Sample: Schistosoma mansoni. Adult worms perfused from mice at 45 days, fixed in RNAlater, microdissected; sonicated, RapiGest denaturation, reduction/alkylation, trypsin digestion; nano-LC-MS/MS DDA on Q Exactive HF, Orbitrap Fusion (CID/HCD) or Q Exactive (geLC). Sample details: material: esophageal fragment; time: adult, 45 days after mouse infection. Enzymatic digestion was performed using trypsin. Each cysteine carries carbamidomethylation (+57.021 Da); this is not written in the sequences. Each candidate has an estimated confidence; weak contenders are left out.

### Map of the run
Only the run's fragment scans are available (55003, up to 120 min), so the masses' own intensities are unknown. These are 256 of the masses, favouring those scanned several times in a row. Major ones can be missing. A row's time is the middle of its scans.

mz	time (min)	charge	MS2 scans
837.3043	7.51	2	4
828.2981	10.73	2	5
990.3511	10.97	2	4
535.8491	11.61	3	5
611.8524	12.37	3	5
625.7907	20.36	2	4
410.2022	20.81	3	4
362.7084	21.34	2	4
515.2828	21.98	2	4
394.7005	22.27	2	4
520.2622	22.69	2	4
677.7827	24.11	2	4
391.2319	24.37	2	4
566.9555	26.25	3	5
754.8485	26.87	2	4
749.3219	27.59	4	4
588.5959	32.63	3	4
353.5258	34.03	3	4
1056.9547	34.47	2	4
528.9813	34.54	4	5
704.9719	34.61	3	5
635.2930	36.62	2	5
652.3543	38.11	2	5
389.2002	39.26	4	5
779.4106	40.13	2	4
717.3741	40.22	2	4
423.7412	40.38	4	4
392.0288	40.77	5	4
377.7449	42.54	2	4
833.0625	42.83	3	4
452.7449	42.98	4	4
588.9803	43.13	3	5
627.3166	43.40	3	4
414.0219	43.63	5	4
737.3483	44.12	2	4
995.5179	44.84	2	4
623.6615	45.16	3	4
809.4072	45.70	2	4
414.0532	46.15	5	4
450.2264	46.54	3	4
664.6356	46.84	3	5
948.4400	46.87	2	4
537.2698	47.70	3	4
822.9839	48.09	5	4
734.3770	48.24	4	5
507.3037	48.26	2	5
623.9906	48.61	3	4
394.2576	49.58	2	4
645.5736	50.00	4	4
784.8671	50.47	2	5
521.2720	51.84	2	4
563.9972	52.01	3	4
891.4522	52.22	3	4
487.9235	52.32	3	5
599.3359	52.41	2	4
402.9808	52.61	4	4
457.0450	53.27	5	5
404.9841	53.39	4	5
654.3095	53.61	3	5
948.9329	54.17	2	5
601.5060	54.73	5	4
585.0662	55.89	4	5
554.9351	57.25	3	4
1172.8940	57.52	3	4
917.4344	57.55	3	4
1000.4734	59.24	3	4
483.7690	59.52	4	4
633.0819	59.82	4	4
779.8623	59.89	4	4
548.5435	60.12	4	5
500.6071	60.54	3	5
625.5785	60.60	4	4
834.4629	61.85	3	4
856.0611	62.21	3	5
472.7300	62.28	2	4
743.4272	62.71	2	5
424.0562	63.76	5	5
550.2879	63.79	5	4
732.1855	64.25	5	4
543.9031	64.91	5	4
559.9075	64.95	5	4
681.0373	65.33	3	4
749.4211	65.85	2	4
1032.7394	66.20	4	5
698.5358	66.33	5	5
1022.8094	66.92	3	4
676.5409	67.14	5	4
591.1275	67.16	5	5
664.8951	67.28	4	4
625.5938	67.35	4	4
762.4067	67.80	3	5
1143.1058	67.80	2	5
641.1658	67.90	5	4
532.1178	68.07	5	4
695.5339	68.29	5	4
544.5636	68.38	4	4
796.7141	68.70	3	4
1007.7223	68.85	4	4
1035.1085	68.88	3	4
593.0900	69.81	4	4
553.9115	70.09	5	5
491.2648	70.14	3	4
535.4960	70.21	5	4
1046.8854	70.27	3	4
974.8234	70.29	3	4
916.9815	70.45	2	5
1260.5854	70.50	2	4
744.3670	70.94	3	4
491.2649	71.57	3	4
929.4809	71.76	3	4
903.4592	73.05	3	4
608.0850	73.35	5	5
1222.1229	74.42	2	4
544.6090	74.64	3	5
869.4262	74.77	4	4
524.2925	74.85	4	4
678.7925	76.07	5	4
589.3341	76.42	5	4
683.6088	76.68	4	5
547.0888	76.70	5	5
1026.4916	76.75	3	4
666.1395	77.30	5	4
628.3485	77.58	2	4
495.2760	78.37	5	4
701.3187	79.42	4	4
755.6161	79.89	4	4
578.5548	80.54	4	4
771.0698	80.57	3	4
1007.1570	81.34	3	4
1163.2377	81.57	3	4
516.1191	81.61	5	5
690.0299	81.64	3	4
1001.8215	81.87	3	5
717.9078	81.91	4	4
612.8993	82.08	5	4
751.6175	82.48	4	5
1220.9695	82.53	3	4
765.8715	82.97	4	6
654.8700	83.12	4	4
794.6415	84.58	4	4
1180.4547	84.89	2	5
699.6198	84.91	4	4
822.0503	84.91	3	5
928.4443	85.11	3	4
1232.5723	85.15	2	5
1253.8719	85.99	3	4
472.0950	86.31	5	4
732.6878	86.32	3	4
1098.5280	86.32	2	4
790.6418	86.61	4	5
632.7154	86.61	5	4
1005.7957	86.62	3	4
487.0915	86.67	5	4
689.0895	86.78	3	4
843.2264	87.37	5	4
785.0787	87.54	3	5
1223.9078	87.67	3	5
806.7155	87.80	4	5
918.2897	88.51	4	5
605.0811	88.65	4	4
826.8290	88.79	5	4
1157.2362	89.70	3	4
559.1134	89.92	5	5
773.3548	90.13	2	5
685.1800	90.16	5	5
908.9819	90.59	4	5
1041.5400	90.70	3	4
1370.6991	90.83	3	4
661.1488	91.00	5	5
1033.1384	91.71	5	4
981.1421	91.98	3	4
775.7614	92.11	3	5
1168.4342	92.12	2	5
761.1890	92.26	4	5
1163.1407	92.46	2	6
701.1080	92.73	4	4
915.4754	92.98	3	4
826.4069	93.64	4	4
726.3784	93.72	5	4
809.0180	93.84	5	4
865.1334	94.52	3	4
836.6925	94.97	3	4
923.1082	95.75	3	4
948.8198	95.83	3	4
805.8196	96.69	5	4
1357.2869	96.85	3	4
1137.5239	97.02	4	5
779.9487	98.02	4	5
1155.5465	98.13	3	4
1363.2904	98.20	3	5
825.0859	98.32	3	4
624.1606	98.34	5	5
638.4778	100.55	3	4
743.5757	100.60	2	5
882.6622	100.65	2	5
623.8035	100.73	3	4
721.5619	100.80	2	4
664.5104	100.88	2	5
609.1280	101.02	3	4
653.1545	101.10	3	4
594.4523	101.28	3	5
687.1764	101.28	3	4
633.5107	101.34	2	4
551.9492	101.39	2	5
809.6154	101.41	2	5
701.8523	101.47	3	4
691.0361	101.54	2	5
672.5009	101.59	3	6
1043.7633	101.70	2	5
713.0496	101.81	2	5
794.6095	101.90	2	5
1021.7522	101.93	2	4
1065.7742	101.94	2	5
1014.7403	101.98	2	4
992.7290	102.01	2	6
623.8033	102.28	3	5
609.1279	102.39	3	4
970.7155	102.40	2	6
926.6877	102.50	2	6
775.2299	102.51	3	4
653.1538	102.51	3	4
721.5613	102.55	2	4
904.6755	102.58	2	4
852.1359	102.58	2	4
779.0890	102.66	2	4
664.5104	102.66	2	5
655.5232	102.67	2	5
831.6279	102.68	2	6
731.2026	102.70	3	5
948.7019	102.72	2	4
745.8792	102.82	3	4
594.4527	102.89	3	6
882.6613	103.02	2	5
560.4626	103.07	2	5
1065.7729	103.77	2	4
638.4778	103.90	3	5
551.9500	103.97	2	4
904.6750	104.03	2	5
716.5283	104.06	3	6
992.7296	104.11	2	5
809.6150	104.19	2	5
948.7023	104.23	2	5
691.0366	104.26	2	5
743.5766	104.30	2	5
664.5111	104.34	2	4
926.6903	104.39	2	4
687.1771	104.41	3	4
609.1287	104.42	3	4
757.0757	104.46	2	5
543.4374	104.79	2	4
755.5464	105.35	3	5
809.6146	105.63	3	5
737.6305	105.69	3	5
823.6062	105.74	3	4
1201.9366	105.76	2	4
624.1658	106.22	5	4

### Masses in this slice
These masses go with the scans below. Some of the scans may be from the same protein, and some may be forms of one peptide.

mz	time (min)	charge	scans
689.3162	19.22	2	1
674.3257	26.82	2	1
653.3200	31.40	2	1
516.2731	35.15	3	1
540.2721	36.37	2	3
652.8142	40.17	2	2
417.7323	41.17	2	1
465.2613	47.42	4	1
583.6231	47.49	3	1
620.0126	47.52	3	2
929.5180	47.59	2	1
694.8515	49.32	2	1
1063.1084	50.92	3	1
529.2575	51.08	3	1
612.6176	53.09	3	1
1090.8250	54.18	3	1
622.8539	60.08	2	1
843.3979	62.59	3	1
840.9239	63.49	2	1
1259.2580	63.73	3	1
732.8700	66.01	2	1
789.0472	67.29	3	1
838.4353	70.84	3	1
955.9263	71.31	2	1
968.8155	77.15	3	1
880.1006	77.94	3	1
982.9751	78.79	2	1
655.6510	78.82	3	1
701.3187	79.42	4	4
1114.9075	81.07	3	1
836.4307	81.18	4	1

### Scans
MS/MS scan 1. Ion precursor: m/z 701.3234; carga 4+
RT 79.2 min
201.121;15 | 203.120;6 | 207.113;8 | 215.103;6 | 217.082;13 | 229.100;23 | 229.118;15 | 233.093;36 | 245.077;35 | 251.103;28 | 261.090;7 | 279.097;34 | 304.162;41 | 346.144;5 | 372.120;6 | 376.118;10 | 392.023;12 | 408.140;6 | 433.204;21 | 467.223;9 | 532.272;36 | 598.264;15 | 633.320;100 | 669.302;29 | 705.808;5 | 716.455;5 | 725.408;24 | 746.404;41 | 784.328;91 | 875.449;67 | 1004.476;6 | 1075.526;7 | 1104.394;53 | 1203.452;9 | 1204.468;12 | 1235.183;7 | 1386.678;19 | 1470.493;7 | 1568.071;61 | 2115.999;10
Match: unidentified

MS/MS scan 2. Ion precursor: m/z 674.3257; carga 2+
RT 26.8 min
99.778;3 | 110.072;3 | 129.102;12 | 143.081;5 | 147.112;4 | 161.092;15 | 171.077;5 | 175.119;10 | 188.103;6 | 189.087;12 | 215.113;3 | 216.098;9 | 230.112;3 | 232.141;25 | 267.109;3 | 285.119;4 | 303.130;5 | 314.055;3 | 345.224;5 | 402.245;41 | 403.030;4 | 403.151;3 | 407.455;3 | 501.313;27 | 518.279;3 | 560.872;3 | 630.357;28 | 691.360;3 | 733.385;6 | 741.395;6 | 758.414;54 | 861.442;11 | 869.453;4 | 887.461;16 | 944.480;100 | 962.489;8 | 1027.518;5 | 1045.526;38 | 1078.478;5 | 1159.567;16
Match: TSNTGEQEVGIGR
Assignment confidence: very strong, 99%
Source protein: Protein transport protein SEC23 (A0A3Q0KJQ2)
Marked peaks:
- a2, 161.092
- b2-H2O, 171.077
- y1, 175.119
- NT-CO internal, 188.103
- b2, 189.087
- y2-NH3, 215.113
- NT internal, 216.098
- y2, 232.141
- b3-H2O, 285.119
- b3, 303.130
- y3, 345.224
- y4, 402.245
- y5, 501.313
- y6, 630.357
- y7-NH3, 741.395
- y7, 758.414
- y8-H2O, 869.453
- y8, 887.461
- y9, 944.480
- y10-H2O, 1027.518
- y10, 1045.526
- y11, 1159.567

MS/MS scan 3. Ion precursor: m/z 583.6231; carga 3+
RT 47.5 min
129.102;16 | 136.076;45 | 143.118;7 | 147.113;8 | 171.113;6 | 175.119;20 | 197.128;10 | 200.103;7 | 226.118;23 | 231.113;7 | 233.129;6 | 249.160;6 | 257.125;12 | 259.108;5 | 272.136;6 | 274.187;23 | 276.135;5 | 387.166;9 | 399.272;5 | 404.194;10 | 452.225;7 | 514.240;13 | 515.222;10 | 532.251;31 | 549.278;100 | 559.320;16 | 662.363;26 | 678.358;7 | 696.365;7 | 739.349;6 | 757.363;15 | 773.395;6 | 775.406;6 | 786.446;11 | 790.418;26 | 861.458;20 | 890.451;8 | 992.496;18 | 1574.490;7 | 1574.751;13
Match: QFQQPQMAQLPYNR
Assignment confidence: very strong, 99%
Source protein: Protein transport protein SEC23 (A0A3Q0KJQ2)
Marked peaks:
- immonium Y, 136.076
- y1, 175.119
- AQ internal, 200.103
- QP internal, 226.118
- QQ internal, 257.125
- b2-NH3, 259.108
- y2-NH3, 272.136
- b2, 276.135
- b3-NH3, 387.166
- b3, 404.194
- y3, 452.225
- b4-H2O, 514.240
- b4-NH3, 515.222
- b4, 532.251
- y4, 549.278
- y5, 662.363
- b6-H2O, 739.349
- b6, 757.363
- y6-NH3, 773.395
- y6, 790.418
- y7, 861.458
- y8, 992.496
- b13, 1574.751

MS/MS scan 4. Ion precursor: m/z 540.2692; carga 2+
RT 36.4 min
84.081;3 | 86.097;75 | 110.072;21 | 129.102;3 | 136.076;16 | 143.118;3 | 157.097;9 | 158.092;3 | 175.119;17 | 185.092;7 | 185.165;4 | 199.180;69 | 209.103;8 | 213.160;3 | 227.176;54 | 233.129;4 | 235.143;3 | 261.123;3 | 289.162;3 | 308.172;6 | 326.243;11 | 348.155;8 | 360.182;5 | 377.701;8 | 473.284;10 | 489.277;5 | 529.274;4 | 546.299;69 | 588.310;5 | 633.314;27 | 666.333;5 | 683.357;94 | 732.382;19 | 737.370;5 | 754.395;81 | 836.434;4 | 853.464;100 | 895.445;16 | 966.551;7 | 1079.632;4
Match: SPYVCALGGR
Assignment confidence: very strong, 99%
Source protein: Solute carrier family 12 member 6 (A0A5K4F357)
Marked peaks:
- immonium L/I, 86.097
- immonium Y, 136.076
- a2, 157.097
- y1-NH3, 158.092
- y1, 175.119
- b2, 185.092
- y3, 289.162
- b3, 348.155
- y5, 473.284
- y6, 633.314
- y7, 732.382
- y8, 895.445

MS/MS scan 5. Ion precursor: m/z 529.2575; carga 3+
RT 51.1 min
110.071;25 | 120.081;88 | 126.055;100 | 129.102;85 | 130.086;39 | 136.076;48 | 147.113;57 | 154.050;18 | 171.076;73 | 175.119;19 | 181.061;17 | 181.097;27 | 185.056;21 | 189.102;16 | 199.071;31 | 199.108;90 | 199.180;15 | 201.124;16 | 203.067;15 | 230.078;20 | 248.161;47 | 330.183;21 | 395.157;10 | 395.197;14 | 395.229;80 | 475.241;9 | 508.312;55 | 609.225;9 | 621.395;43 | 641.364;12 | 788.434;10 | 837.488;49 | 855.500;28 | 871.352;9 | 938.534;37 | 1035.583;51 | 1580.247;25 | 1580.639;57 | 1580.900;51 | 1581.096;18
Match: none found

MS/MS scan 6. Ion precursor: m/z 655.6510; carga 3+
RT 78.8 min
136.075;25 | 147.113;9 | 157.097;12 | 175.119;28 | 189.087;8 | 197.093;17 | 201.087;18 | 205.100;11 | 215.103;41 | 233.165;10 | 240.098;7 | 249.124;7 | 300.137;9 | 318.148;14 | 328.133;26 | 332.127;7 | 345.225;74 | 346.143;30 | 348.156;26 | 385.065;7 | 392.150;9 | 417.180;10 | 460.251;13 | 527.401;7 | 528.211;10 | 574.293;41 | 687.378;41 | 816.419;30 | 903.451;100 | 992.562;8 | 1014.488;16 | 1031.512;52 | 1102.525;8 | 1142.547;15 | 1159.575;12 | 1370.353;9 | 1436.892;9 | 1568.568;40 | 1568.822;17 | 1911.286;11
Match: [+42.0106]-ATMAEFIQQSEINDGIR
Assignment confidence: very strong, 99%
Source protein: Protein transport protein SEC23 (A0A3Q0KJQ2)
Marked peaks:
- y1, 175.119
- b2-H2O, 197.093
- AE internal, 201.087
- b2, 215.103
- a3, 318.148
- b3-H2O, 328.133
- MAE internal, 332.127
- y3, 345.225
- b3, 346.143
- AEF internal, 348.156
- b4, 417.180
- y4, 460.251
- b5-H2O, 528.211
- y5, 574.293
- y6, 687.378
- y7, 816.419
- y8, 903.451
- y9-NH3, 1014.488
- y9, 1031.512
- y10-NH3, 1142.547
- y10, 1159.575

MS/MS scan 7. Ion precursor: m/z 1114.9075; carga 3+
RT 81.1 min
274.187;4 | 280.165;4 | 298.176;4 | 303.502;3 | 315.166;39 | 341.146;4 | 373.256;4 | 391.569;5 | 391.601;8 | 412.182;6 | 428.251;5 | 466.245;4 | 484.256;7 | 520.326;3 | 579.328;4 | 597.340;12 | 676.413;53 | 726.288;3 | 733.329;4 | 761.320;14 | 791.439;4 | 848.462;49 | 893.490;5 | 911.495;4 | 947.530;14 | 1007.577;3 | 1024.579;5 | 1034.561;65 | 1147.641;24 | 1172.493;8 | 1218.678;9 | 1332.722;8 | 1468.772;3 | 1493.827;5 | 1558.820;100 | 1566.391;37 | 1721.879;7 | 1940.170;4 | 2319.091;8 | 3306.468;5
Match: SVQIPLSWIPQSNGNYPENAISVGDGVFVVR
Assignment confidence: very strong, 99%
Source protein: DUF3421 domain-containing protein (G4LX94)
Marked peaks:
- y2, 274.187
- PLS-H2O internal, 280.165
- PLS internal, 298.176
- b3, 315.166
- PEN internal, 341.146
- y3, 373.256
- PENA internal, 412.182
- b4, 428.251
- PLSW internal, 484.256
- y4, 520.326
- PLSWI internal, 597.340
- y6, 676.413
- y7, 791.439
- y8, 848.462
- b8-H2O, 893.490
- b8, 911.495
- y9, 947.530
- b9, 1024.579
- y10, 1034.561
- y11, 1147.641
- y12, 1218.678
- y13, 1332.722
- y15, 1558.820
- y16, 1721.879

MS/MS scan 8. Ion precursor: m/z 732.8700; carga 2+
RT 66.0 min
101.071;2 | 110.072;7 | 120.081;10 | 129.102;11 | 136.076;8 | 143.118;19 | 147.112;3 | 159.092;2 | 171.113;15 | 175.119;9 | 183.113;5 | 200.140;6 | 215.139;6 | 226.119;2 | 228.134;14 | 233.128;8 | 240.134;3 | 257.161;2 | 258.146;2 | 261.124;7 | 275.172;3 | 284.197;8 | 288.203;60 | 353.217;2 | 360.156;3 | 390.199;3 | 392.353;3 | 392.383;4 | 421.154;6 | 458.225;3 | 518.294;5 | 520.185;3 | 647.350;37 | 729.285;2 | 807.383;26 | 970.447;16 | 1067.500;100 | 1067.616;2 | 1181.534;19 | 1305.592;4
Match: GILNPYCPFDIR
Assignment confidence: very strong, 99%
Source protein: Protein transport protein SEC23 (A0A3Q0KJQ2)
Marked peaks:
- immonium F, 120.081
- immonium Y, 136.076
- a2, 143.118
- b2, 171.113
- y1, 175.119
- LN-CO internal, 200.140
- LN internal, 228.134
- PY-CO internal, 233.128
- PY internal, 261.124
- b3, 284.197
- y2, 288.203
- PFD internal, 360.156
- PYC internal, 421.154
- CPFD internal, 520.185
- y5, 647.350
- y6, 807.383
- y7, 970.447
- y8, 1067.500
- y9, 1181.534

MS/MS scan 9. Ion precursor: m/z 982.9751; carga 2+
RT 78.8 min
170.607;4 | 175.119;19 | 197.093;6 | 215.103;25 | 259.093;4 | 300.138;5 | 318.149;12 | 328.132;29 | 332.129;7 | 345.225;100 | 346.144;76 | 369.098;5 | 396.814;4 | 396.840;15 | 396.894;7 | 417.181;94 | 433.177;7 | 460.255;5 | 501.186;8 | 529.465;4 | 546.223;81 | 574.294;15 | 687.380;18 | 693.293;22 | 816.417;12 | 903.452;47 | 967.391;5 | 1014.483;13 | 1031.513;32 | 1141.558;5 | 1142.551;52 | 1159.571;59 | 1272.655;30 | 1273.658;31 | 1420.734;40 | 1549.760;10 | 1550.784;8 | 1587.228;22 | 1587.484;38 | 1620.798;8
The same neutral mass as scan 6, in a different charge state and at about the same time. Recurring here: scan 6's y3, y4, y5, y6, y7, y8, y9 and y10.
Match: [+42.0106]-ATMAEFIQQSEINDGIR
Assignment confidence: very strong, 99%
Source protein: Protein transport protein SEC23 (A0A3Q0KJQ2)
Marked peaks:
- y1, 175.119
- b2-H2O, 197.093
- b2, 215.103
- a3, 318.149
- b3-H2O, 328.132
- MAE internal, 332.129
- y3, 345.225
- b3, 346.144
- b4, 417.181
- TMAE internal, 433.177
- y4, 460.255
- b5, 546.223
- y5, 574.294
- y6, 687.380
- b6, 693.293
- y7, 816.417
- y8, 903.452
- y9-NH3, 1014.483
- y9, 1031.513
- y10-H2O, 1141.558
- y10-NH3, 1142.551
- y10, 1159.571
- y11, 1272.655
- y11 iso1, 1273.658

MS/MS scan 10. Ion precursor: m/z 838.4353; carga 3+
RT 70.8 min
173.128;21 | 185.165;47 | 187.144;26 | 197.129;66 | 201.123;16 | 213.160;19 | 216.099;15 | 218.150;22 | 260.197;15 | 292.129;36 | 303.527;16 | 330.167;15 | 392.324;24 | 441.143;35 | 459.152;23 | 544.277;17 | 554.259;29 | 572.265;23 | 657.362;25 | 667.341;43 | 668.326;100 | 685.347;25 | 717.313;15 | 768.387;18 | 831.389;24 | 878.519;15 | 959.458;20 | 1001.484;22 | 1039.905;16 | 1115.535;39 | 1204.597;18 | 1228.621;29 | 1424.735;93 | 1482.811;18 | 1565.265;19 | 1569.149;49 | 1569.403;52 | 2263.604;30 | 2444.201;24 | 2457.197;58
Match: QSLENIYQIPVINTQDIYYAK
Assignment confidence: very strong, 99%
Source protein: Translational activator of cytochrome c oxidase 1 (G4LV96)
Marked peaks:
- VI-CO internal, 185.165
- PV internal, 197.129
- y2-NH3, 201.123
- VI internal, 213.160
- b2, 216.099
- y2, 218.150
- YQ internal, 292.129
- SLE internal, 330.167
- y4, 544.277
- b5-H2O, 554.259
- b5, 572.265
- y5, 657.362
- b6-H2O, 667.341
- b6-NH3, 668.326
- b6, 685.347
- b7-NH3, 831.389
- b8-NH3, 959.458
- y8, 1001.484
- y9, 1115.535
- y10, 1228.621
- y12, 1424.735

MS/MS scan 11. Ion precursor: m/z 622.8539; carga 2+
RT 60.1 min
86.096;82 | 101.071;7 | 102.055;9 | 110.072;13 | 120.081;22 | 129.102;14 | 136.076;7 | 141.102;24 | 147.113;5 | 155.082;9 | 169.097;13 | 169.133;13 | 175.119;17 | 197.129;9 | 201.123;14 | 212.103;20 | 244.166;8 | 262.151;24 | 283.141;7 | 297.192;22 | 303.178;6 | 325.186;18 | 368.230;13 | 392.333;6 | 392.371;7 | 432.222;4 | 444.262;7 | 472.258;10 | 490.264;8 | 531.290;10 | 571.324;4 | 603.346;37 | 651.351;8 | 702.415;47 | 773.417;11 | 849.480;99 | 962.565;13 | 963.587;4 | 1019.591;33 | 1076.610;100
Match: APGGLFVIVESR
Assignment confidence: very strong, 99%
Source protein: Translational activator of cytochrome c oxidase 1 (G4LV96)
Marked peaks:
- immonium L/I, 86.096
- immonium E, 102.055
- immonium F, 120.081
- a2, 141.102
- PG internal, 155.082
- b2, 169.097
- y1, 175.119
- PGG internal, 212.103
- y2, 262.151
- b4, 283.141
- PGGL internal, 325.186
- PGGLF internal, 472.258
- y4, 490.264
- PGGLFV internal, 571.324
- y5, 603.346
- y6, 702.415
- y7, 849.480
- y8, 962.565
- y9, 1019.591
- y10, 1076.610

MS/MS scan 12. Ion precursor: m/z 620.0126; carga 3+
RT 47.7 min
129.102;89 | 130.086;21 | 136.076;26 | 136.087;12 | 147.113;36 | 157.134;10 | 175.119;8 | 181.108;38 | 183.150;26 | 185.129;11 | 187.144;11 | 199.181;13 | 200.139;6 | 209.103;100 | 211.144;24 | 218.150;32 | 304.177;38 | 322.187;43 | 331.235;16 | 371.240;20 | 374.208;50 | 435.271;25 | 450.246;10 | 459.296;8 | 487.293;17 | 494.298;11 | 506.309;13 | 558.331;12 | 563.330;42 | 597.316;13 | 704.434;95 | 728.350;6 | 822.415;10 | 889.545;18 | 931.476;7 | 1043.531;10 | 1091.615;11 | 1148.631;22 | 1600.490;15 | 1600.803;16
Match: HAIIAGFGSDGKPLYIAK
Assignment confidence: very strong, 99%
Source protein: DUF3421 domain-containing protein (G4LX94)
Marked peaks:
- y1-H2O, 129.102
- y1-NH3, 130.086
- immonium Y, 136.076
- y1, 147.113
- AI-CO internal, 157.134
- a2, 181.108
- PL-CO internal, 183.150
- AI internal, 185.129
- y2-H2O, 200.139
- b2, 209.103
- PL internal, 211.144
- y2, 218.150
- b3-H2O, 304.177
- b3, 322.187
- y3, 331.235
- PLY internal, 374.208
- b4, 435.271
- PLYI internal, 487.293
- y4, 494.298
- b5, 506.309
- PLYIA internal, 558.331
- b6, 563.330
- y6, 704.434
- y8, 889.545
- y10, 1091.615
- y11, 1148.631

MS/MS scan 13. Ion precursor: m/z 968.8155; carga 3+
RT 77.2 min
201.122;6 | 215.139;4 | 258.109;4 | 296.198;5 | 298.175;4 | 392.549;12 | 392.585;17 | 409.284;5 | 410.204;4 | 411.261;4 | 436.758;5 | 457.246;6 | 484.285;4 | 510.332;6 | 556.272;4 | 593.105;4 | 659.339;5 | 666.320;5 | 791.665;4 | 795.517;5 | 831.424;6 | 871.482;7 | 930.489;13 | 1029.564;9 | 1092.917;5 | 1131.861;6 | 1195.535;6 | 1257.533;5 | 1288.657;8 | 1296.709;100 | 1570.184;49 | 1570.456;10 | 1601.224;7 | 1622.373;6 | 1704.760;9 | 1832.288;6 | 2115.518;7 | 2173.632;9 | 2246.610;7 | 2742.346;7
Match: GQIQELLSCGSLTNDTSAVVTATTYFK
Assignment confidence: strong, 90%
Source protein: Serpin, putative (A0A3Q0KQJ9)
Marked peaks:
- b4-NH3, 410.204
- y3, 457.246
- b5, 556.272
- y5, 659.339
- y7, 831.424
- y8, 930.489
- y9, 1029.564
- y12, 1288.657

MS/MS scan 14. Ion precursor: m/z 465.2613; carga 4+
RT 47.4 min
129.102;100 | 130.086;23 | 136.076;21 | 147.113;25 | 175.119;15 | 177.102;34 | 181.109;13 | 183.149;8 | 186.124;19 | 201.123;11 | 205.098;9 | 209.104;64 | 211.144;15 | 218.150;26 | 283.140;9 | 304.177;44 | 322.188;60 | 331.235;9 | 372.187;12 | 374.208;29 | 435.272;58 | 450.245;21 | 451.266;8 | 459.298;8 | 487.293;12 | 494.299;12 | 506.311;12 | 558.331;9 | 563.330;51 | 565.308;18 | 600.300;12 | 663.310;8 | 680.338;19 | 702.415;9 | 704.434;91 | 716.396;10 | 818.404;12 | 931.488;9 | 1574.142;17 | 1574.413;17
Same neutral mass as scan 12, in a different charge state and at about the same time. The peaks in common include scan 12's b4, b5, b6, y1, y2, y3, y4 and y6.
Match: HAIIAGFGSDGKPLYIAK
Assignment confidence: very strong, 99%
Source protein: DUF3421 domain-containing protein (G4LX94)
Marked peaks:
- y1-H2O, 129.102
- y1-NH3, 130.086
- immonium Y, 136.076
- y1, 147.113
- GF-CO internal, 177.102
- a2, 181.109
- PL-CO internal, 183.149
- GK internal, 186.124
- y2-NH3, 201.123
- GF internal, 205.098
- b2, 209.104
- PL internal, 211.144
- y2, 218.150
- b3-H2O, 304.177
- b3, 322.188
- y3, 331.235
- PLY internal, 374.208
- b4, 435.272
- PLYI internal, 487.293
- y4, 494.299
- b5, 506.311
- PLYIA internal, 558.331
- b6, 563.330
- y6, 704.434

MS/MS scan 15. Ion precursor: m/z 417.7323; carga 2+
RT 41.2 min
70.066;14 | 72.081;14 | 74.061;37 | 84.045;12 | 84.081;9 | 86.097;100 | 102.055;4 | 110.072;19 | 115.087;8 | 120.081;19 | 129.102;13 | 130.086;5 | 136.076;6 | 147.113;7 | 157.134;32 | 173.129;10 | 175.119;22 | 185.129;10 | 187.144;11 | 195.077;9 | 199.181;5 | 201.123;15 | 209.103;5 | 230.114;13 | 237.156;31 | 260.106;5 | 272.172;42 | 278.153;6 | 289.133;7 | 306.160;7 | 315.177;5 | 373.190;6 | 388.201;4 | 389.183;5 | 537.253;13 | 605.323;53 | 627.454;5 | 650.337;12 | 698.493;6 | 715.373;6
Match: ALLMQMK
Assignment confidence: very strong, 99%
Source protein: Solute carrier family 12 member 6 (A0A5K4F357)
Marked peaks:
- immonium Q-NH3, 84.045
- immonium K-NH3, 84.081
- immonium L/I, 86.097
- y1-H2O, 129.102
- y1-NH3, 130.086
- y1, 147.113
- a2, 157.134
- b2, 185.129
- y2, 278.153
- LMQ internal, 373.190
- y3-H2O, 388.201
- y3-NH3, 389.183
- y4, 537.253
- y5, 650.337

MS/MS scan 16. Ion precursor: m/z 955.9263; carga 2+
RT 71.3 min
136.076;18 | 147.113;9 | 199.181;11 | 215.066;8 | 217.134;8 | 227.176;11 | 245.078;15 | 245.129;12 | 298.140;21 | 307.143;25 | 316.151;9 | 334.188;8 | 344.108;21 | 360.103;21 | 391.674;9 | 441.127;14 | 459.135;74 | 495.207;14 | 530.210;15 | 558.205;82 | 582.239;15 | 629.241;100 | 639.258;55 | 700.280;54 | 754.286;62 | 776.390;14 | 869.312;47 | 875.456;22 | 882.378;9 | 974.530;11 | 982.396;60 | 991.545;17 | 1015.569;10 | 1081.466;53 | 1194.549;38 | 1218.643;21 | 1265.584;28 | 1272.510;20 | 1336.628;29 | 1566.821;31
Match: no confident match

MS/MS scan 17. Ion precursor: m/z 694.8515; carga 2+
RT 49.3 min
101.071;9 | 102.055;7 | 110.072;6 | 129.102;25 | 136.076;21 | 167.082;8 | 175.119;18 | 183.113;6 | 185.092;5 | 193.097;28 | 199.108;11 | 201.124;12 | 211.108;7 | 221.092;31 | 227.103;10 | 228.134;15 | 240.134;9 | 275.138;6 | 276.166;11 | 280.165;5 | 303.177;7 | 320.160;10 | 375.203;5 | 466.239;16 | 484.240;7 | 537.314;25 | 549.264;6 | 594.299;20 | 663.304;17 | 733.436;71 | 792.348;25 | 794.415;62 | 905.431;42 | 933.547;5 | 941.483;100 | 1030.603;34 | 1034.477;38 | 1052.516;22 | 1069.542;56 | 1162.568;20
Match: GYVQFVTQYQR
Assignment confidence: very strong, 99%
Source protein: Protein transport protein SEC23 (A0A3Q0KJQ2)
Marked peaks:
- immonium Q, 101.071
- immonium Y, 136.076
- y1, 175.119
- VT-H2O internal, 183.113
- a2, 193.097
- VT internal, 201.124
- b2, 221.092
- VQ internal, 228.134
- y2, 303.177
- b3, 320.160
- VQF internal, 375.203
- y3, 466.239
- y4, 594.299
- y6, 794.415
- y7, 941.483
- y8-NH3, 1052.516
- y8, 1069.542
Probably co-isolated: EVEPSLPVPPAPR/2 at m/z 694.38, with y5 537.314, y7 733.436, y9 933.547, y10 1030.603

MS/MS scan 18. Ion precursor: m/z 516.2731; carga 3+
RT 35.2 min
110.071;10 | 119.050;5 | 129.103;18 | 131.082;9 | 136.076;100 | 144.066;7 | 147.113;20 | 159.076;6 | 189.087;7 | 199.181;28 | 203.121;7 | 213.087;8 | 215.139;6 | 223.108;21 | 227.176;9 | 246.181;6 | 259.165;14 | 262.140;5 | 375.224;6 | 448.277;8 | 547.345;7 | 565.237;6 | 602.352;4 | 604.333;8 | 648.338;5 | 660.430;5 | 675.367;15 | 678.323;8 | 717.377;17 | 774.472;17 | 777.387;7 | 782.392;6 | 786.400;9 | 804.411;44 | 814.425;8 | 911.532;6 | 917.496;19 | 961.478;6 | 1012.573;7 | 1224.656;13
Match: ASYPDTHNIVTTVK as its M+1 isotope
Assignment confidence: strong, 90%
Source protein: Pyruvate dehydrogenase E1 component subunit beta (A0A3Q0KBK2)
Marked peaks:
- immonium H, 110.071
- y1-H2O, 129.103
- a2, 131.082
- immonium Y, 136.076
- y1, 147.113
- b2, 159.076
- PD internal, 213.087
- y2, 246.181
- y4, 448.277
- y5, 547.345
- PDTHN internal, 565.237
- y6, 660.430
- PDTHNI internal, 678.323
- y7, 774.472
- y8, 911.532
- y9, 1012.573
- y11, 1224.656
Probably co-isolated: ILEATQLDK/2 at m/z 515.79, with b2 227.176, y2 262.140, y3 375.224, y5 604.333, y6 675.367, y7 804.411, y8 917.496

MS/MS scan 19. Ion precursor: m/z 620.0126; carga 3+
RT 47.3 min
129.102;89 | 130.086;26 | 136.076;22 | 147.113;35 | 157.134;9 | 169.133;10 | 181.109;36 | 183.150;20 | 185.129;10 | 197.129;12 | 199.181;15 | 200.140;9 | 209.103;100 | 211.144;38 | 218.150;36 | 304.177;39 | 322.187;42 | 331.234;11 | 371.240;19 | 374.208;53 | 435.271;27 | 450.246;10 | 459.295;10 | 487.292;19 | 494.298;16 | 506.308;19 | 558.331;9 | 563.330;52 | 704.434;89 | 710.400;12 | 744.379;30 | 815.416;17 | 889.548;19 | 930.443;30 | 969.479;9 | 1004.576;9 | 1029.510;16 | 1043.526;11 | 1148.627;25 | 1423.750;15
The same precursor as scan 12 and at about the same time. Recurring here: scan 12's b6, y1, y2, y3, y4, y6, y8 and y11.
Match: HAIIAGFGSDGKPLYIAK
Assignment confidence: very strong, 99%
Source protein: DUF3421 domain-containing protein (G4LX94)
Marked peaks:
- y1-H2O, 129.102
- y1-NH3, 130.086
- immonium Y, 136.076
- y1, 147.113
- AI-CO internal, 157.134
- a2, 181.109
- AI internal, 185.129
- y2-H2O, 200.140
- b2, 209.103
- y2, 218.150
- b3-H2O, 304.177
- b3, 322.187
- y3, 331.234
- PLY internal, 374.208
- b4, 435.271
- PLYI internal, 487.292
- y4, 494.298
- b5, 506.308
- PLYIA internal, 558.331
- b6, 563.330
- y6, 704.434
- b7, 710.400
- y8, 889.548
- b10, 969.479
- y9, 1004.576
- y11, 1148.627
- y14, 1423.750
Probably co-isolated: LPVDAPTGAWGR/2 at m/z 620.33, with b2 211.144, y7 744.379, y8 815.416, y9 930.443, y10 1029.510

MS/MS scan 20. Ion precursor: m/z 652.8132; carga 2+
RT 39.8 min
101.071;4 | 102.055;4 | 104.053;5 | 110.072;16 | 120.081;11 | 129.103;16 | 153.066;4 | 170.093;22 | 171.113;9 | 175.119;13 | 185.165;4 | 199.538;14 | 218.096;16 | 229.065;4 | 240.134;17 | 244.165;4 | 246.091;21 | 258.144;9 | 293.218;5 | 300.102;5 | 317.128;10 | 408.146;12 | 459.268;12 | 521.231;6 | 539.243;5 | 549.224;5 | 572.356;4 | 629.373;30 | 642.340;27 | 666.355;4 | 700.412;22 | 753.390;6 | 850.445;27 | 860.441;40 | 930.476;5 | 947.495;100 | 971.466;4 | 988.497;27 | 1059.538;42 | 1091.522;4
Match: NMAQCAGLGNLR
Assignment confidence: very strong, 99%
Source protein: Solute carrier family 12 member 6 (A0A5K4F357)
Marked peaks:
- immonium Q, 101.071
- immonium M, 104.053
- y1, 175.119
- a2, 218.096
- b2-NH3, 229.065
- b2, 246.091
- b3-NH3, 300.102
- b3, 317.128
- y4, 459.268
- y5, 572.356
- y6, 629.373
- y7, 700.412
- y8, 860.441
- y9-NH3, 971.466
- y9, 988.497
- y10, 1059.538
Probably co-isolated: LGSVPPSAVGTYR/2 at m/z 652.35, with b2 171.113, b3 258.144, y6 666.355, y7 753.390, y8 850.445, y9 947.495

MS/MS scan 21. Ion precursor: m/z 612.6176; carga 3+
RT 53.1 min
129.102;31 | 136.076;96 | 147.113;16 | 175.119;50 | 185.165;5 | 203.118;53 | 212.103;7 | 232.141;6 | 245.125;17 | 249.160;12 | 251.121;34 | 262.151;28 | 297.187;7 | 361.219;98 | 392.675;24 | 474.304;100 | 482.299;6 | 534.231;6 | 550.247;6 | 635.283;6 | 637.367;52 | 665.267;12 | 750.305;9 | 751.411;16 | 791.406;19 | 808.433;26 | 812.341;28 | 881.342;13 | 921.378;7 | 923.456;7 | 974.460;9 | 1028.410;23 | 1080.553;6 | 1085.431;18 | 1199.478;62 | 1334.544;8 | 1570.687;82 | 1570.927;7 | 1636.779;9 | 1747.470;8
Match: FMDRFDTDGNYLVSR
Assignment confidence: very strong, 99%
Source protein: Putative nucleobindin (A0A3Q0KNY1)
Marked peaks:
- immonium Y, 136.076
- y1, 175.119
- y2-NH3, 245.125
- a2, 251.121
- y2, 262.151
- y3, 361.219
- y4, 474.304
- DRFD internal, 534.231
- b4, 550.247
- y5, 637.367
- y6, 751.411
- y7-NH3, 791.406
- y7, 808.433
- b6, 812.341
- y8, 923.456
- b8, 1028.410
- b9, 1085.431
- b10, 1199.478

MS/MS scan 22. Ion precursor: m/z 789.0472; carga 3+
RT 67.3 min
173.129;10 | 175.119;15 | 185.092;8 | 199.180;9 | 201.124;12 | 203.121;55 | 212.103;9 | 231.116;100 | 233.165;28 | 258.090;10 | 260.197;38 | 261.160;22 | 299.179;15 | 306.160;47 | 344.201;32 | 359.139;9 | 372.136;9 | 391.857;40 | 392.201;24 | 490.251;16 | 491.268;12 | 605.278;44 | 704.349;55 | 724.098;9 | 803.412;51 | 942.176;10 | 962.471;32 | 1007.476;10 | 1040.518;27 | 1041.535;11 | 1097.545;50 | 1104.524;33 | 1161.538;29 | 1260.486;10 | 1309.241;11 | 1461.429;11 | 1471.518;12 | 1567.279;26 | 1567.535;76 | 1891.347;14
Match: VMLFLGGPCTQGPGM[+15.9949]VVDDDLK
Assignment confidence: very strong, 99%
Source protein: Protein transport protein SEC23 (A0A3Q0KJQ2)
Marked peaks:
- a2, 203.121
- GGP internal, 212.103
- b2, 231.116
- LF-CO internal, 233.165
- PC internal, 258.090
- y2, 260.197
- LF internal, 261.160
- b3, 344.201
- PCT internal, 359.139
- GGPC internal, 372.136
- MLF internal, 392.201
- y4, 490.251
- b4, 491.268
- y5, 605.278
- y6, 704.349
- y7, 803.412
- y9, 1007.476
- y11-CH4SO, 1097.545
- y10, 1104.524
- y11, 1161.538

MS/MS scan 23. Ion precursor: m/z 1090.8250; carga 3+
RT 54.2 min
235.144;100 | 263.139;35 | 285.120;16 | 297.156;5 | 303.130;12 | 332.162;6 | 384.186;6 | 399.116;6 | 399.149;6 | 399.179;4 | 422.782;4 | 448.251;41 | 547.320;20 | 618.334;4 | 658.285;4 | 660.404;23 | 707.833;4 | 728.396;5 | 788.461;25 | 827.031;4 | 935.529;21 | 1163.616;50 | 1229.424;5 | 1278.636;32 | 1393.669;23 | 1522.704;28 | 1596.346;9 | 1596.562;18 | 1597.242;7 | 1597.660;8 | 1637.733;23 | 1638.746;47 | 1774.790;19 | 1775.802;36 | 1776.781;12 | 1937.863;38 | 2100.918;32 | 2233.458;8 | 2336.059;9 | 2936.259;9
Match: YVSQSVGSQYAYYHDEDDNNFQLVSSVR
Assignment confidence: very strong, 99%
Source protein: Eukaryotic translation initiation factor 3 subunit D (A0A5K4F2J9)
Marked peaks:
- a2, 235.144
- b2, 263.139
- SQS-H2O internal, 285.120
- SQS internal, 303.130
- b3-H2O, 332.162
- y4, 448.251
- y5, 547.320
- y6, 660.404
- y7, 788.461
- y8, 935.529
- y10, 1163.616
- y11, 1278.636
- y12, 1393.669
- y13, 1522.704
- y14, 1637.733
- y15, 1774.790
- y15 iso1, 1775.802
- y16, 1937.863
- y17, 2100.918

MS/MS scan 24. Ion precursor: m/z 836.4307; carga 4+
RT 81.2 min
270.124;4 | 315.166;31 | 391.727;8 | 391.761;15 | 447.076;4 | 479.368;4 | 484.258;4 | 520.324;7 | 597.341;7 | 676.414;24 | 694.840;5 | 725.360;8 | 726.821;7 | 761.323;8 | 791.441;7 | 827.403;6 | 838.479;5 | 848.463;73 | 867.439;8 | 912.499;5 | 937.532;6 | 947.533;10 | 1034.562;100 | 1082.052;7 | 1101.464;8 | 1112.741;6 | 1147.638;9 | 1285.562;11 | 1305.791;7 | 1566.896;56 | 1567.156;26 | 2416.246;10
The same neutral mass as scan 7, in a different charge state and at about the same time. Shared peaks include that scan's b3, y4, y6, y7, y8, y9, y10 and y11.
Match: SVQIPLSWIPQSNGNYPENAISVGDGVFVVR
Assignment confidence: strong, 90%
Source protein: DUF3421 domain-containing protein (G4LX94)
Marked peaks:
- b3, 315.166
- PLSW internal, 484.258
- y4, 520.324
- PLSWI internal, 597.341
- y6, 676.414
- y7, 791.441
- y8, 848.463
- y9, 947.533
- y10, 1034.562
- y11, 1147.638

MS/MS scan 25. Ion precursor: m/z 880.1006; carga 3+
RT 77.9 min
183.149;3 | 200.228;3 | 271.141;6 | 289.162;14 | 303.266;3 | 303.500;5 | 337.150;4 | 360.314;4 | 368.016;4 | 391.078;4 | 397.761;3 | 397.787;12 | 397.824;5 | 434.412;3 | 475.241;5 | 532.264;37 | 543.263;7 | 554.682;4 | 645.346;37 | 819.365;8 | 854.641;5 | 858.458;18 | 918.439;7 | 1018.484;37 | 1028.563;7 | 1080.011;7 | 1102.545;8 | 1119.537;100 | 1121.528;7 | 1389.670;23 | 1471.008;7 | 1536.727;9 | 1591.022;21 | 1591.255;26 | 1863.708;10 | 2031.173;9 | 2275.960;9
Match: AASSM[+15.9949]LANGVLAFGNVTCNVLGWNR
Assignment confidence: strong, 90%
Source protein: Ubiquinone biosynthesis protein (A0A3Q0KEM3)
Marked peaks:
- NGV internal, 271.141
- y2, 289.162
- y3, 475.241
- y4, 532.264
- y5, 645.346
- b9, 819.365
- y7, 858.458
- b10, 918.439
- y8, 1018.484
- y9, 1119.537
- y12, 1389.670
- y13, 1536.727

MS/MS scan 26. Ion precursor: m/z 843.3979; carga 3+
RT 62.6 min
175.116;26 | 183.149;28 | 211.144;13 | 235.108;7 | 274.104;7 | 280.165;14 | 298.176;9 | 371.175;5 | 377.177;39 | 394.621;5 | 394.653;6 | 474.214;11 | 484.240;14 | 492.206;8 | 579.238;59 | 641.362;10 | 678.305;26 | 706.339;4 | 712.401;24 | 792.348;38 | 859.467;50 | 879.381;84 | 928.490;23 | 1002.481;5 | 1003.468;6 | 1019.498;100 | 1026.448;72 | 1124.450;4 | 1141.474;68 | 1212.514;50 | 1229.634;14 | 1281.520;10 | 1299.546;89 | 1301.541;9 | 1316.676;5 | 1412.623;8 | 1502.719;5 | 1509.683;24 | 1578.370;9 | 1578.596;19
Match: KLGINDAFCPLSADFSNVSDSDR
Assignment confidence: very strong, 99%
Source protein: Serpin, putative (A0A3Q0KQJ9)
Marked peaks:
- y1, 175.116
- PL-CO internal, 183.149
- PL internal, 211.144
- FS internal, 235.108
- SAD internal, 274.104
- PLS-H2O internal, 280.165
- PLS internal, 298.176
- CPL internal, 371.175
- y3, 377.177
- PLSAD internal, 484.240
- y4, 492.206
- y5, 579.238
- b6, 641.362
- y6, 678.305
- b7, 712.401
- y7, 792.348
- b8, 859.467
- y8, 879.381
- b9, 1019.498
- y9, 1026.448
- y10-NH3, 1124.450
- y10, 1141.474
- y11, 1212.514
- b11, 1229.634
- y12, 1299.546
- b12, 1316.676
- y13, 1412.623
- b14, 1502.719
- y14, 1509.683

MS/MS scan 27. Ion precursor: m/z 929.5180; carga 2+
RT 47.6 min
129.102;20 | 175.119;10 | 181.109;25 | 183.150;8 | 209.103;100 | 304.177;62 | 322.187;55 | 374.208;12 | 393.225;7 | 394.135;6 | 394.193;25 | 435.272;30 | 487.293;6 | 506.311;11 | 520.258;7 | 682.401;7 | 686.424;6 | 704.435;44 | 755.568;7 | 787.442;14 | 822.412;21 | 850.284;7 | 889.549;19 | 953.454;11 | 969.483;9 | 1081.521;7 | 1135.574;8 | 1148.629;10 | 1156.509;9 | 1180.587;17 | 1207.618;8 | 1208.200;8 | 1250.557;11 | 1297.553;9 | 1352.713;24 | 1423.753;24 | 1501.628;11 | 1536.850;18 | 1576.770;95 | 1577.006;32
The same neutral mass as scan 14, at another charge and at about the same time. Recurring here: that scan's b2, b3, b4, b5 and y6.
Match: HAIIAGFGSDGKPLYIAK
Assignment confidence: strong, 90%
Source protein: DUF3421 domain-containing protein (G4LX94)
Marked peaks:
- y1-H2O, 129.102
- a2, 181.109
- b2, 209.103
- b3-H2O, 304.177
- b3, 322.187
- PLY internal, 374.208
- b4, 435.272
- PLYI internal, 487.293
- b5, 506.311
- y6, 704.435
- y8, 889.549
- b10, 969.483
- y11, 1148.629
- y13, 1352.713
- y14, 1423.753
- y15, 1536.850

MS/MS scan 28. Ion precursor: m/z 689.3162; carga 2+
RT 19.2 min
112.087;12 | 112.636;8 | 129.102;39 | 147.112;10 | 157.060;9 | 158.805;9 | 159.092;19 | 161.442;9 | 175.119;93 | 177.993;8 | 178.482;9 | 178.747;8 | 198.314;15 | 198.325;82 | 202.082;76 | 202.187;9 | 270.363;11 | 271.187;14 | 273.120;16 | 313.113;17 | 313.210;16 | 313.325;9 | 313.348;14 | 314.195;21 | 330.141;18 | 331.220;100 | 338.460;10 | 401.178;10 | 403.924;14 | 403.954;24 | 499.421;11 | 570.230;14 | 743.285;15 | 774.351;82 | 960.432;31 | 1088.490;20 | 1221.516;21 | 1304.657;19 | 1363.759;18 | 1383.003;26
Match: SNAGAWGSNSDRR
Assignment confidence: very strong, 99%
Source protein: Eukaryotic translation initiation factor 3 subunit D (A0A5K4F2J9)
Marked peaks:
- immonium R-NH3, 112.087
- immonium W, 159.092
- y1, 175.119
- b2, 202.082
- b3, 273.120
- b4-NH3, 313.113
- y2-H2O, 313.210
- y2-NH3, 314.195
- b4, 330.141
- y2, 331.220
- b5, 401.178
- b6-NH3, 570.230
- y7-NH3, 774.351
- y8-NH3, 960.432
- y10-NH3, 1088.490

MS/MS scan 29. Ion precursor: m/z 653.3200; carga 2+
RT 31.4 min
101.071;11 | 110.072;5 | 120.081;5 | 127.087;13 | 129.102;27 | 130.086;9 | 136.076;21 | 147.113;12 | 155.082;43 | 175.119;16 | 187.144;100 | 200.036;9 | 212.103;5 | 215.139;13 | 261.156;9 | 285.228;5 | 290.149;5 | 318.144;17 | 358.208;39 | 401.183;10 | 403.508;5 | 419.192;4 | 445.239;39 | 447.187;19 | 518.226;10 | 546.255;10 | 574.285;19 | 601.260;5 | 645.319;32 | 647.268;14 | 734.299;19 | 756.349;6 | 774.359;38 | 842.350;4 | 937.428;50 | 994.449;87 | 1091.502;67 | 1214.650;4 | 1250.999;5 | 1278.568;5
Match: TLPGYEAESPNK
Assignment confidence: very strong, 99%
Source protein: Putative nucleobindin (A0A3Q0KNY1)
Marked peaks:
- PG-CO internal, 127.087
- y1-H2O, 129.102
- y1-NH3, 130.086
- immonium Y, 136.076
- y1, 147.113
- PG internal, 155.082
- a2, 187.144
- PN internal, 212.103
- b2, 215.139
- y2, 261.156
- PGY internal, 318.144
- y3, 358.208
- y4, 445.239
- PGYE internal, 447.187
- PGYEA internal, 518.226
- y10++, 546.255
- y5, 574.285
- y6, 645.319
- PGYEAE internal, 647.268
- y7-H2O, 756.349
- y7, 774.359
- y8, 937.428
- y9, 994.449
- y10, 1091.502

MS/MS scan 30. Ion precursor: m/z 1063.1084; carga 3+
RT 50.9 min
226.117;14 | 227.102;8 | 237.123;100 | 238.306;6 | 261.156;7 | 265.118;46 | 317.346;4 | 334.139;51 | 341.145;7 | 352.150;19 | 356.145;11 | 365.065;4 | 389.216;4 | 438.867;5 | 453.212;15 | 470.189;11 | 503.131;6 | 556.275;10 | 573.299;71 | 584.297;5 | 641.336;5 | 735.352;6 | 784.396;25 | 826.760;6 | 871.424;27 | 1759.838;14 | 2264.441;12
Match: TYSFPEENPFKDDEEEDEDSPNPSQNK
Assignment confidence: strong, 90%
Source protein: Eukaryotic translation initiation factor 3 subunit D (A0A5K4F2J9)
Marked peaks:
- PE internal, 227.102
- a2, 237.123
- y2, 261.156
- b2, 265.118
- b3-H2O, 334.139
- ENP internal, 341.145
- b3, 352.150
- PEE internal, 356.145
- y3, 389.216
- PEEN internal, 470.189
- y5-NH3, 556.275
- y5, 573.299
- y7, 784.396
- y8, 871.424

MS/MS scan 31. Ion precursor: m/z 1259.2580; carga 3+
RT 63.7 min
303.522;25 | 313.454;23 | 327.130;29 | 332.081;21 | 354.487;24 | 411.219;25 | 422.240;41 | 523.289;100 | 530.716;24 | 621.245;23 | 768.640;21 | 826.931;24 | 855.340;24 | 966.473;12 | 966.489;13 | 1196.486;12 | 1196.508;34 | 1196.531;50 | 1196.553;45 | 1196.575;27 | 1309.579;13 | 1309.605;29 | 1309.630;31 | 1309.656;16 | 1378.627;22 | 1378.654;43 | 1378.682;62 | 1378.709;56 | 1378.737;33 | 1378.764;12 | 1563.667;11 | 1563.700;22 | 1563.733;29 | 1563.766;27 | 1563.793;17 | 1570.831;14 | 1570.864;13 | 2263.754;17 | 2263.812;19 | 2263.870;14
Match: LSGEHSDELLDIQESISSNQNTPDLSDQTVTFQK
Assignment confidence: weak, 60%
Source protein: Putative vacuole membrane protein (G4V8G5), if the peptide is right
Marked peaks:
- y3, 422.240
- y4, 523.289
- b8, 855.340
- y8, 966.489
- b11, 1196.553
- b12, 1309.630
- y12, 1378.682

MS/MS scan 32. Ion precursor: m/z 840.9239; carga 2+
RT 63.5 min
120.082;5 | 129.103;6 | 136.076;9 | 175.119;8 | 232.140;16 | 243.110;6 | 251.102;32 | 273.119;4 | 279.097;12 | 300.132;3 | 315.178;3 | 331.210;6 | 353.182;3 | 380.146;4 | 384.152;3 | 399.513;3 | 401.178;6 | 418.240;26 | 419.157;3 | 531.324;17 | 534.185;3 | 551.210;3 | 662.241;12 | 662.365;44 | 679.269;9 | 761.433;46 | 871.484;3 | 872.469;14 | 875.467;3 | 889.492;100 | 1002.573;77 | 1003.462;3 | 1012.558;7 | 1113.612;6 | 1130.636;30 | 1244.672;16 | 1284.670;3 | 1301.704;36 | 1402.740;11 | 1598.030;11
Match: DYTGNQIQVMLSVGR
Assignment confidence: very strong, 99%
Source protein: Protein transport protein SEC23 (A0A3Q0KJQ2)
Marked peaks:
- immonium Y, 136.076
- y1, 175.119
- y2, 232.140
- NQ internal, 243.110
- a2, 251.102
- TGN internal, 273.119
- b2, 279.097
- GNQ internal, 300.132
- y3, 331.210
- b3, 380.146
- TGNQ internal, 401.178
- y4, 418.240
- b4-H2O, 419.157
- y5, 531.324
- b5-NH3, 534.185
- b5, 551.210
- b6-NH3, 662.241
- y6, 662.365
- b6, 679.269
- y7, 761.433
- y8-H2O, 871.484
- y8-NH3, 872.469
- y8, 889.492
- y9, 1002.573
- y10-NH3, 1113.612
- y10, 1130.636
- y11, 1244.672
- y12-NH3, 1284.670
- y12, 1301.704
- y13, 1402.740

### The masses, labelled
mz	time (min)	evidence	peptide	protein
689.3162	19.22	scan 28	SNAGAWGSNSDRR	Eukaryotic translation initiation factor 3 subunit D (A0A5K4F2J9)
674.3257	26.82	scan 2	TSNTGEQEVGIGR	Protein transport protein SEC23 (A0A3Q0KJQ2)
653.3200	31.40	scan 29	TLPGYEAESPNK	Putative nucleobindin (A0A3Q0KNY1)
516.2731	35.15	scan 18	ASYPDTHNIVTTVK as its M+1 isotope	Pyruvate dehydrogenase E1 component subunit beta (A0A3Q0KBK2)
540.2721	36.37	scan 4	SPYVCALGGR	Solute carrier family 12 member 6 (A0A5K4F357)
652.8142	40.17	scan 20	NMAQCAGLGNLR	Solute carrier family 12 member 6 (A0A5K4F357)
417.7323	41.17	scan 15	ALLMQMK	Solute carrier family 12 member 6 (A0A5K4F357)
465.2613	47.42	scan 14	HAIIAGFGSDGKPLYIAK	DUF3421 domain-containing protein (G4LX94)
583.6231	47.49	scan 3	QFQQPQMAQLPYNR	Protein transport protein SEC23 (A0A3Q0KJQ2)
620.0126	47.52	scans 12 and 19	HAIIAGFGSDGKPLYIAK	DUF3421 domain-containing protein (G4LX94)
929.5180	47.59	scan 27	HAIIAGFGSDGKPLYIAK	DUF3421 domain-containing protein (G4LX94)
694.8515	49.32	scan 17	GYVQFVTQYQR	Protein transport protein SEC23 (A0A3Q0KJQ2)
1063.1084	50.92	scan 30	TYSFPEENPFKDDEEEDEDSPNPSQNK	Eukaryotic translation initiation factor 3 subunit D (A0A5K4F2J9)
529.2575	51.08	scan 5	not assigned	-
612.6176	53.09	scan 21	FMDRFDTDGNYLVSR	Putative nucleobindin (A0A3Q0KNY1)
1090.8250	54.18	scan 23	YVSQSVGSQYAYYHDEDDNNFQLVSSVR	Eukaryotic translation initiation factor 3 subunit D (A0A5K4F2J9)
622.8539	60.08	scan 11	APGGLFVIVESR	Translational activator of cytochrome c oxidase 1 (G4LV96)
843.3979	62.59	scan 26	KLGINDAFCPLSADFSNVSDSDR	Serpin, putative (A0A3Q0KQJ9)
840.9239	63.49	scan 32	DYTGNQIQVMLSVGR	Protein transport protein SEC23 (A0A3Q0KJQ2)
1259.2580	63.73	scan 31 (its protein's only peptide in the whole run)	LSGEHSDELLDIQESISSNQNTPDLSDQTVTFQK (uncertain)	Putative vacuole membrane protein (G4V8G5), if the peptide is right (rests on one peptide)
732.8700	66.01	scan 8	GILNPYCPFDIR	Protein transport protein SEC23 (A0A3Q0KJQ2)
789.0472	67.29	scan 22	VMLFLGGPCTQGPGM[+15.9949]VVDDDLK	Protein transport protein SEC23 (A0A3Q0KJQ2)
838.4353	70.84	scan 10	QSLENIYQIPVINTQDIYYAK	Translational activator of cytochrome c oxidase 1 (G4LV96)
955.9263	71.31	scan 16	not assigned	-
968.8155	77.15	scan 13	GQIQELLSCGSLTNDTSAVVTATTYFK	Serpin, putative (A0A3Q0KQJ9)
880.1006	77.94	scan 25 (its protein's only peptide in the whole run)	AASSM[+15.9949]LANGVLAFGNVTCNVLGWNR	Ubiquinone biosynthesis protein (A0A3Q0KEM3) (rests on one peptide)
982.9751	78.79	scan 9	[+42.0106]-ATMAEFIQQSEINDGIR	Protein transport protein SEC23 (A0A3Q0KJQ2)
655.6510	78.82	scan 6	[+42.0106]-ATMAEFIQQSEINDGIR	Protein transport protein SEC23 (A0A3Q0KJQ2)
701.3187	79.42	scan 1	not assigned	-
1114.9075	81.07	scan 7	SVQIPLSWIPQSNGNYPENAISVGDGVFVVR	DUF3421 domain-containing protein (G4LX94)
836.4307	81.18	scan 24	SVQIPLSWIPQSNGNYPENAISVGDGVFVVR	DUF3421 domain-containing protein (G4LX94)

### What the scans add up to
- Scans 2, 3, 6, 8, 9, 17, 22 and 32: 7 peptides of Protein transport protein SEC23 (A0A3Q0KJQ2). These scans cover residues 2-18, 66-77, 192-206, 237-250, 308-329, 452-464 and 505-515 of its 797 residues.
- Scans 4, 15 and 20: 3 peptides of Solute carrier family 12 member 6 (A0A5K4F357). These scans cover residues 289-298, 755-766 and 915-921 of its 1168 residues.
- Scans 7, 12, 14, 19, 24 and 27: 2 peptides of DUF3421 domain-containing protein (G4LX94). These scans cover residues 7-37 and 98-115 of its 156 residues.
- Scans 10 and 11: 2 peptides of Translational activator of cytochrome c oxidase 1 (G4LV96). These scans cover residues 131-142 and 233-253 of its 292 residues.
- Scans 13 and 26: 2 peptides of Serpin, putative (A0A3Q0KQJ9). These scans cover residues 146-172 and 292-314 of its 387 residues.
- Scans 21 and 29: 2 peptides of Putative nucleobindin (A0A3Q0KNY1). These scans cover residues 142-153 and 293-307 of its 369 residues.
- Scans 23, 28 and 30: 3 peptides of Eukaryotic translation initiation factor 3 subunit D (A0A5K4F2J9). These scans cover residues 65-92, 180-192 and 376-402 of its 632 residues.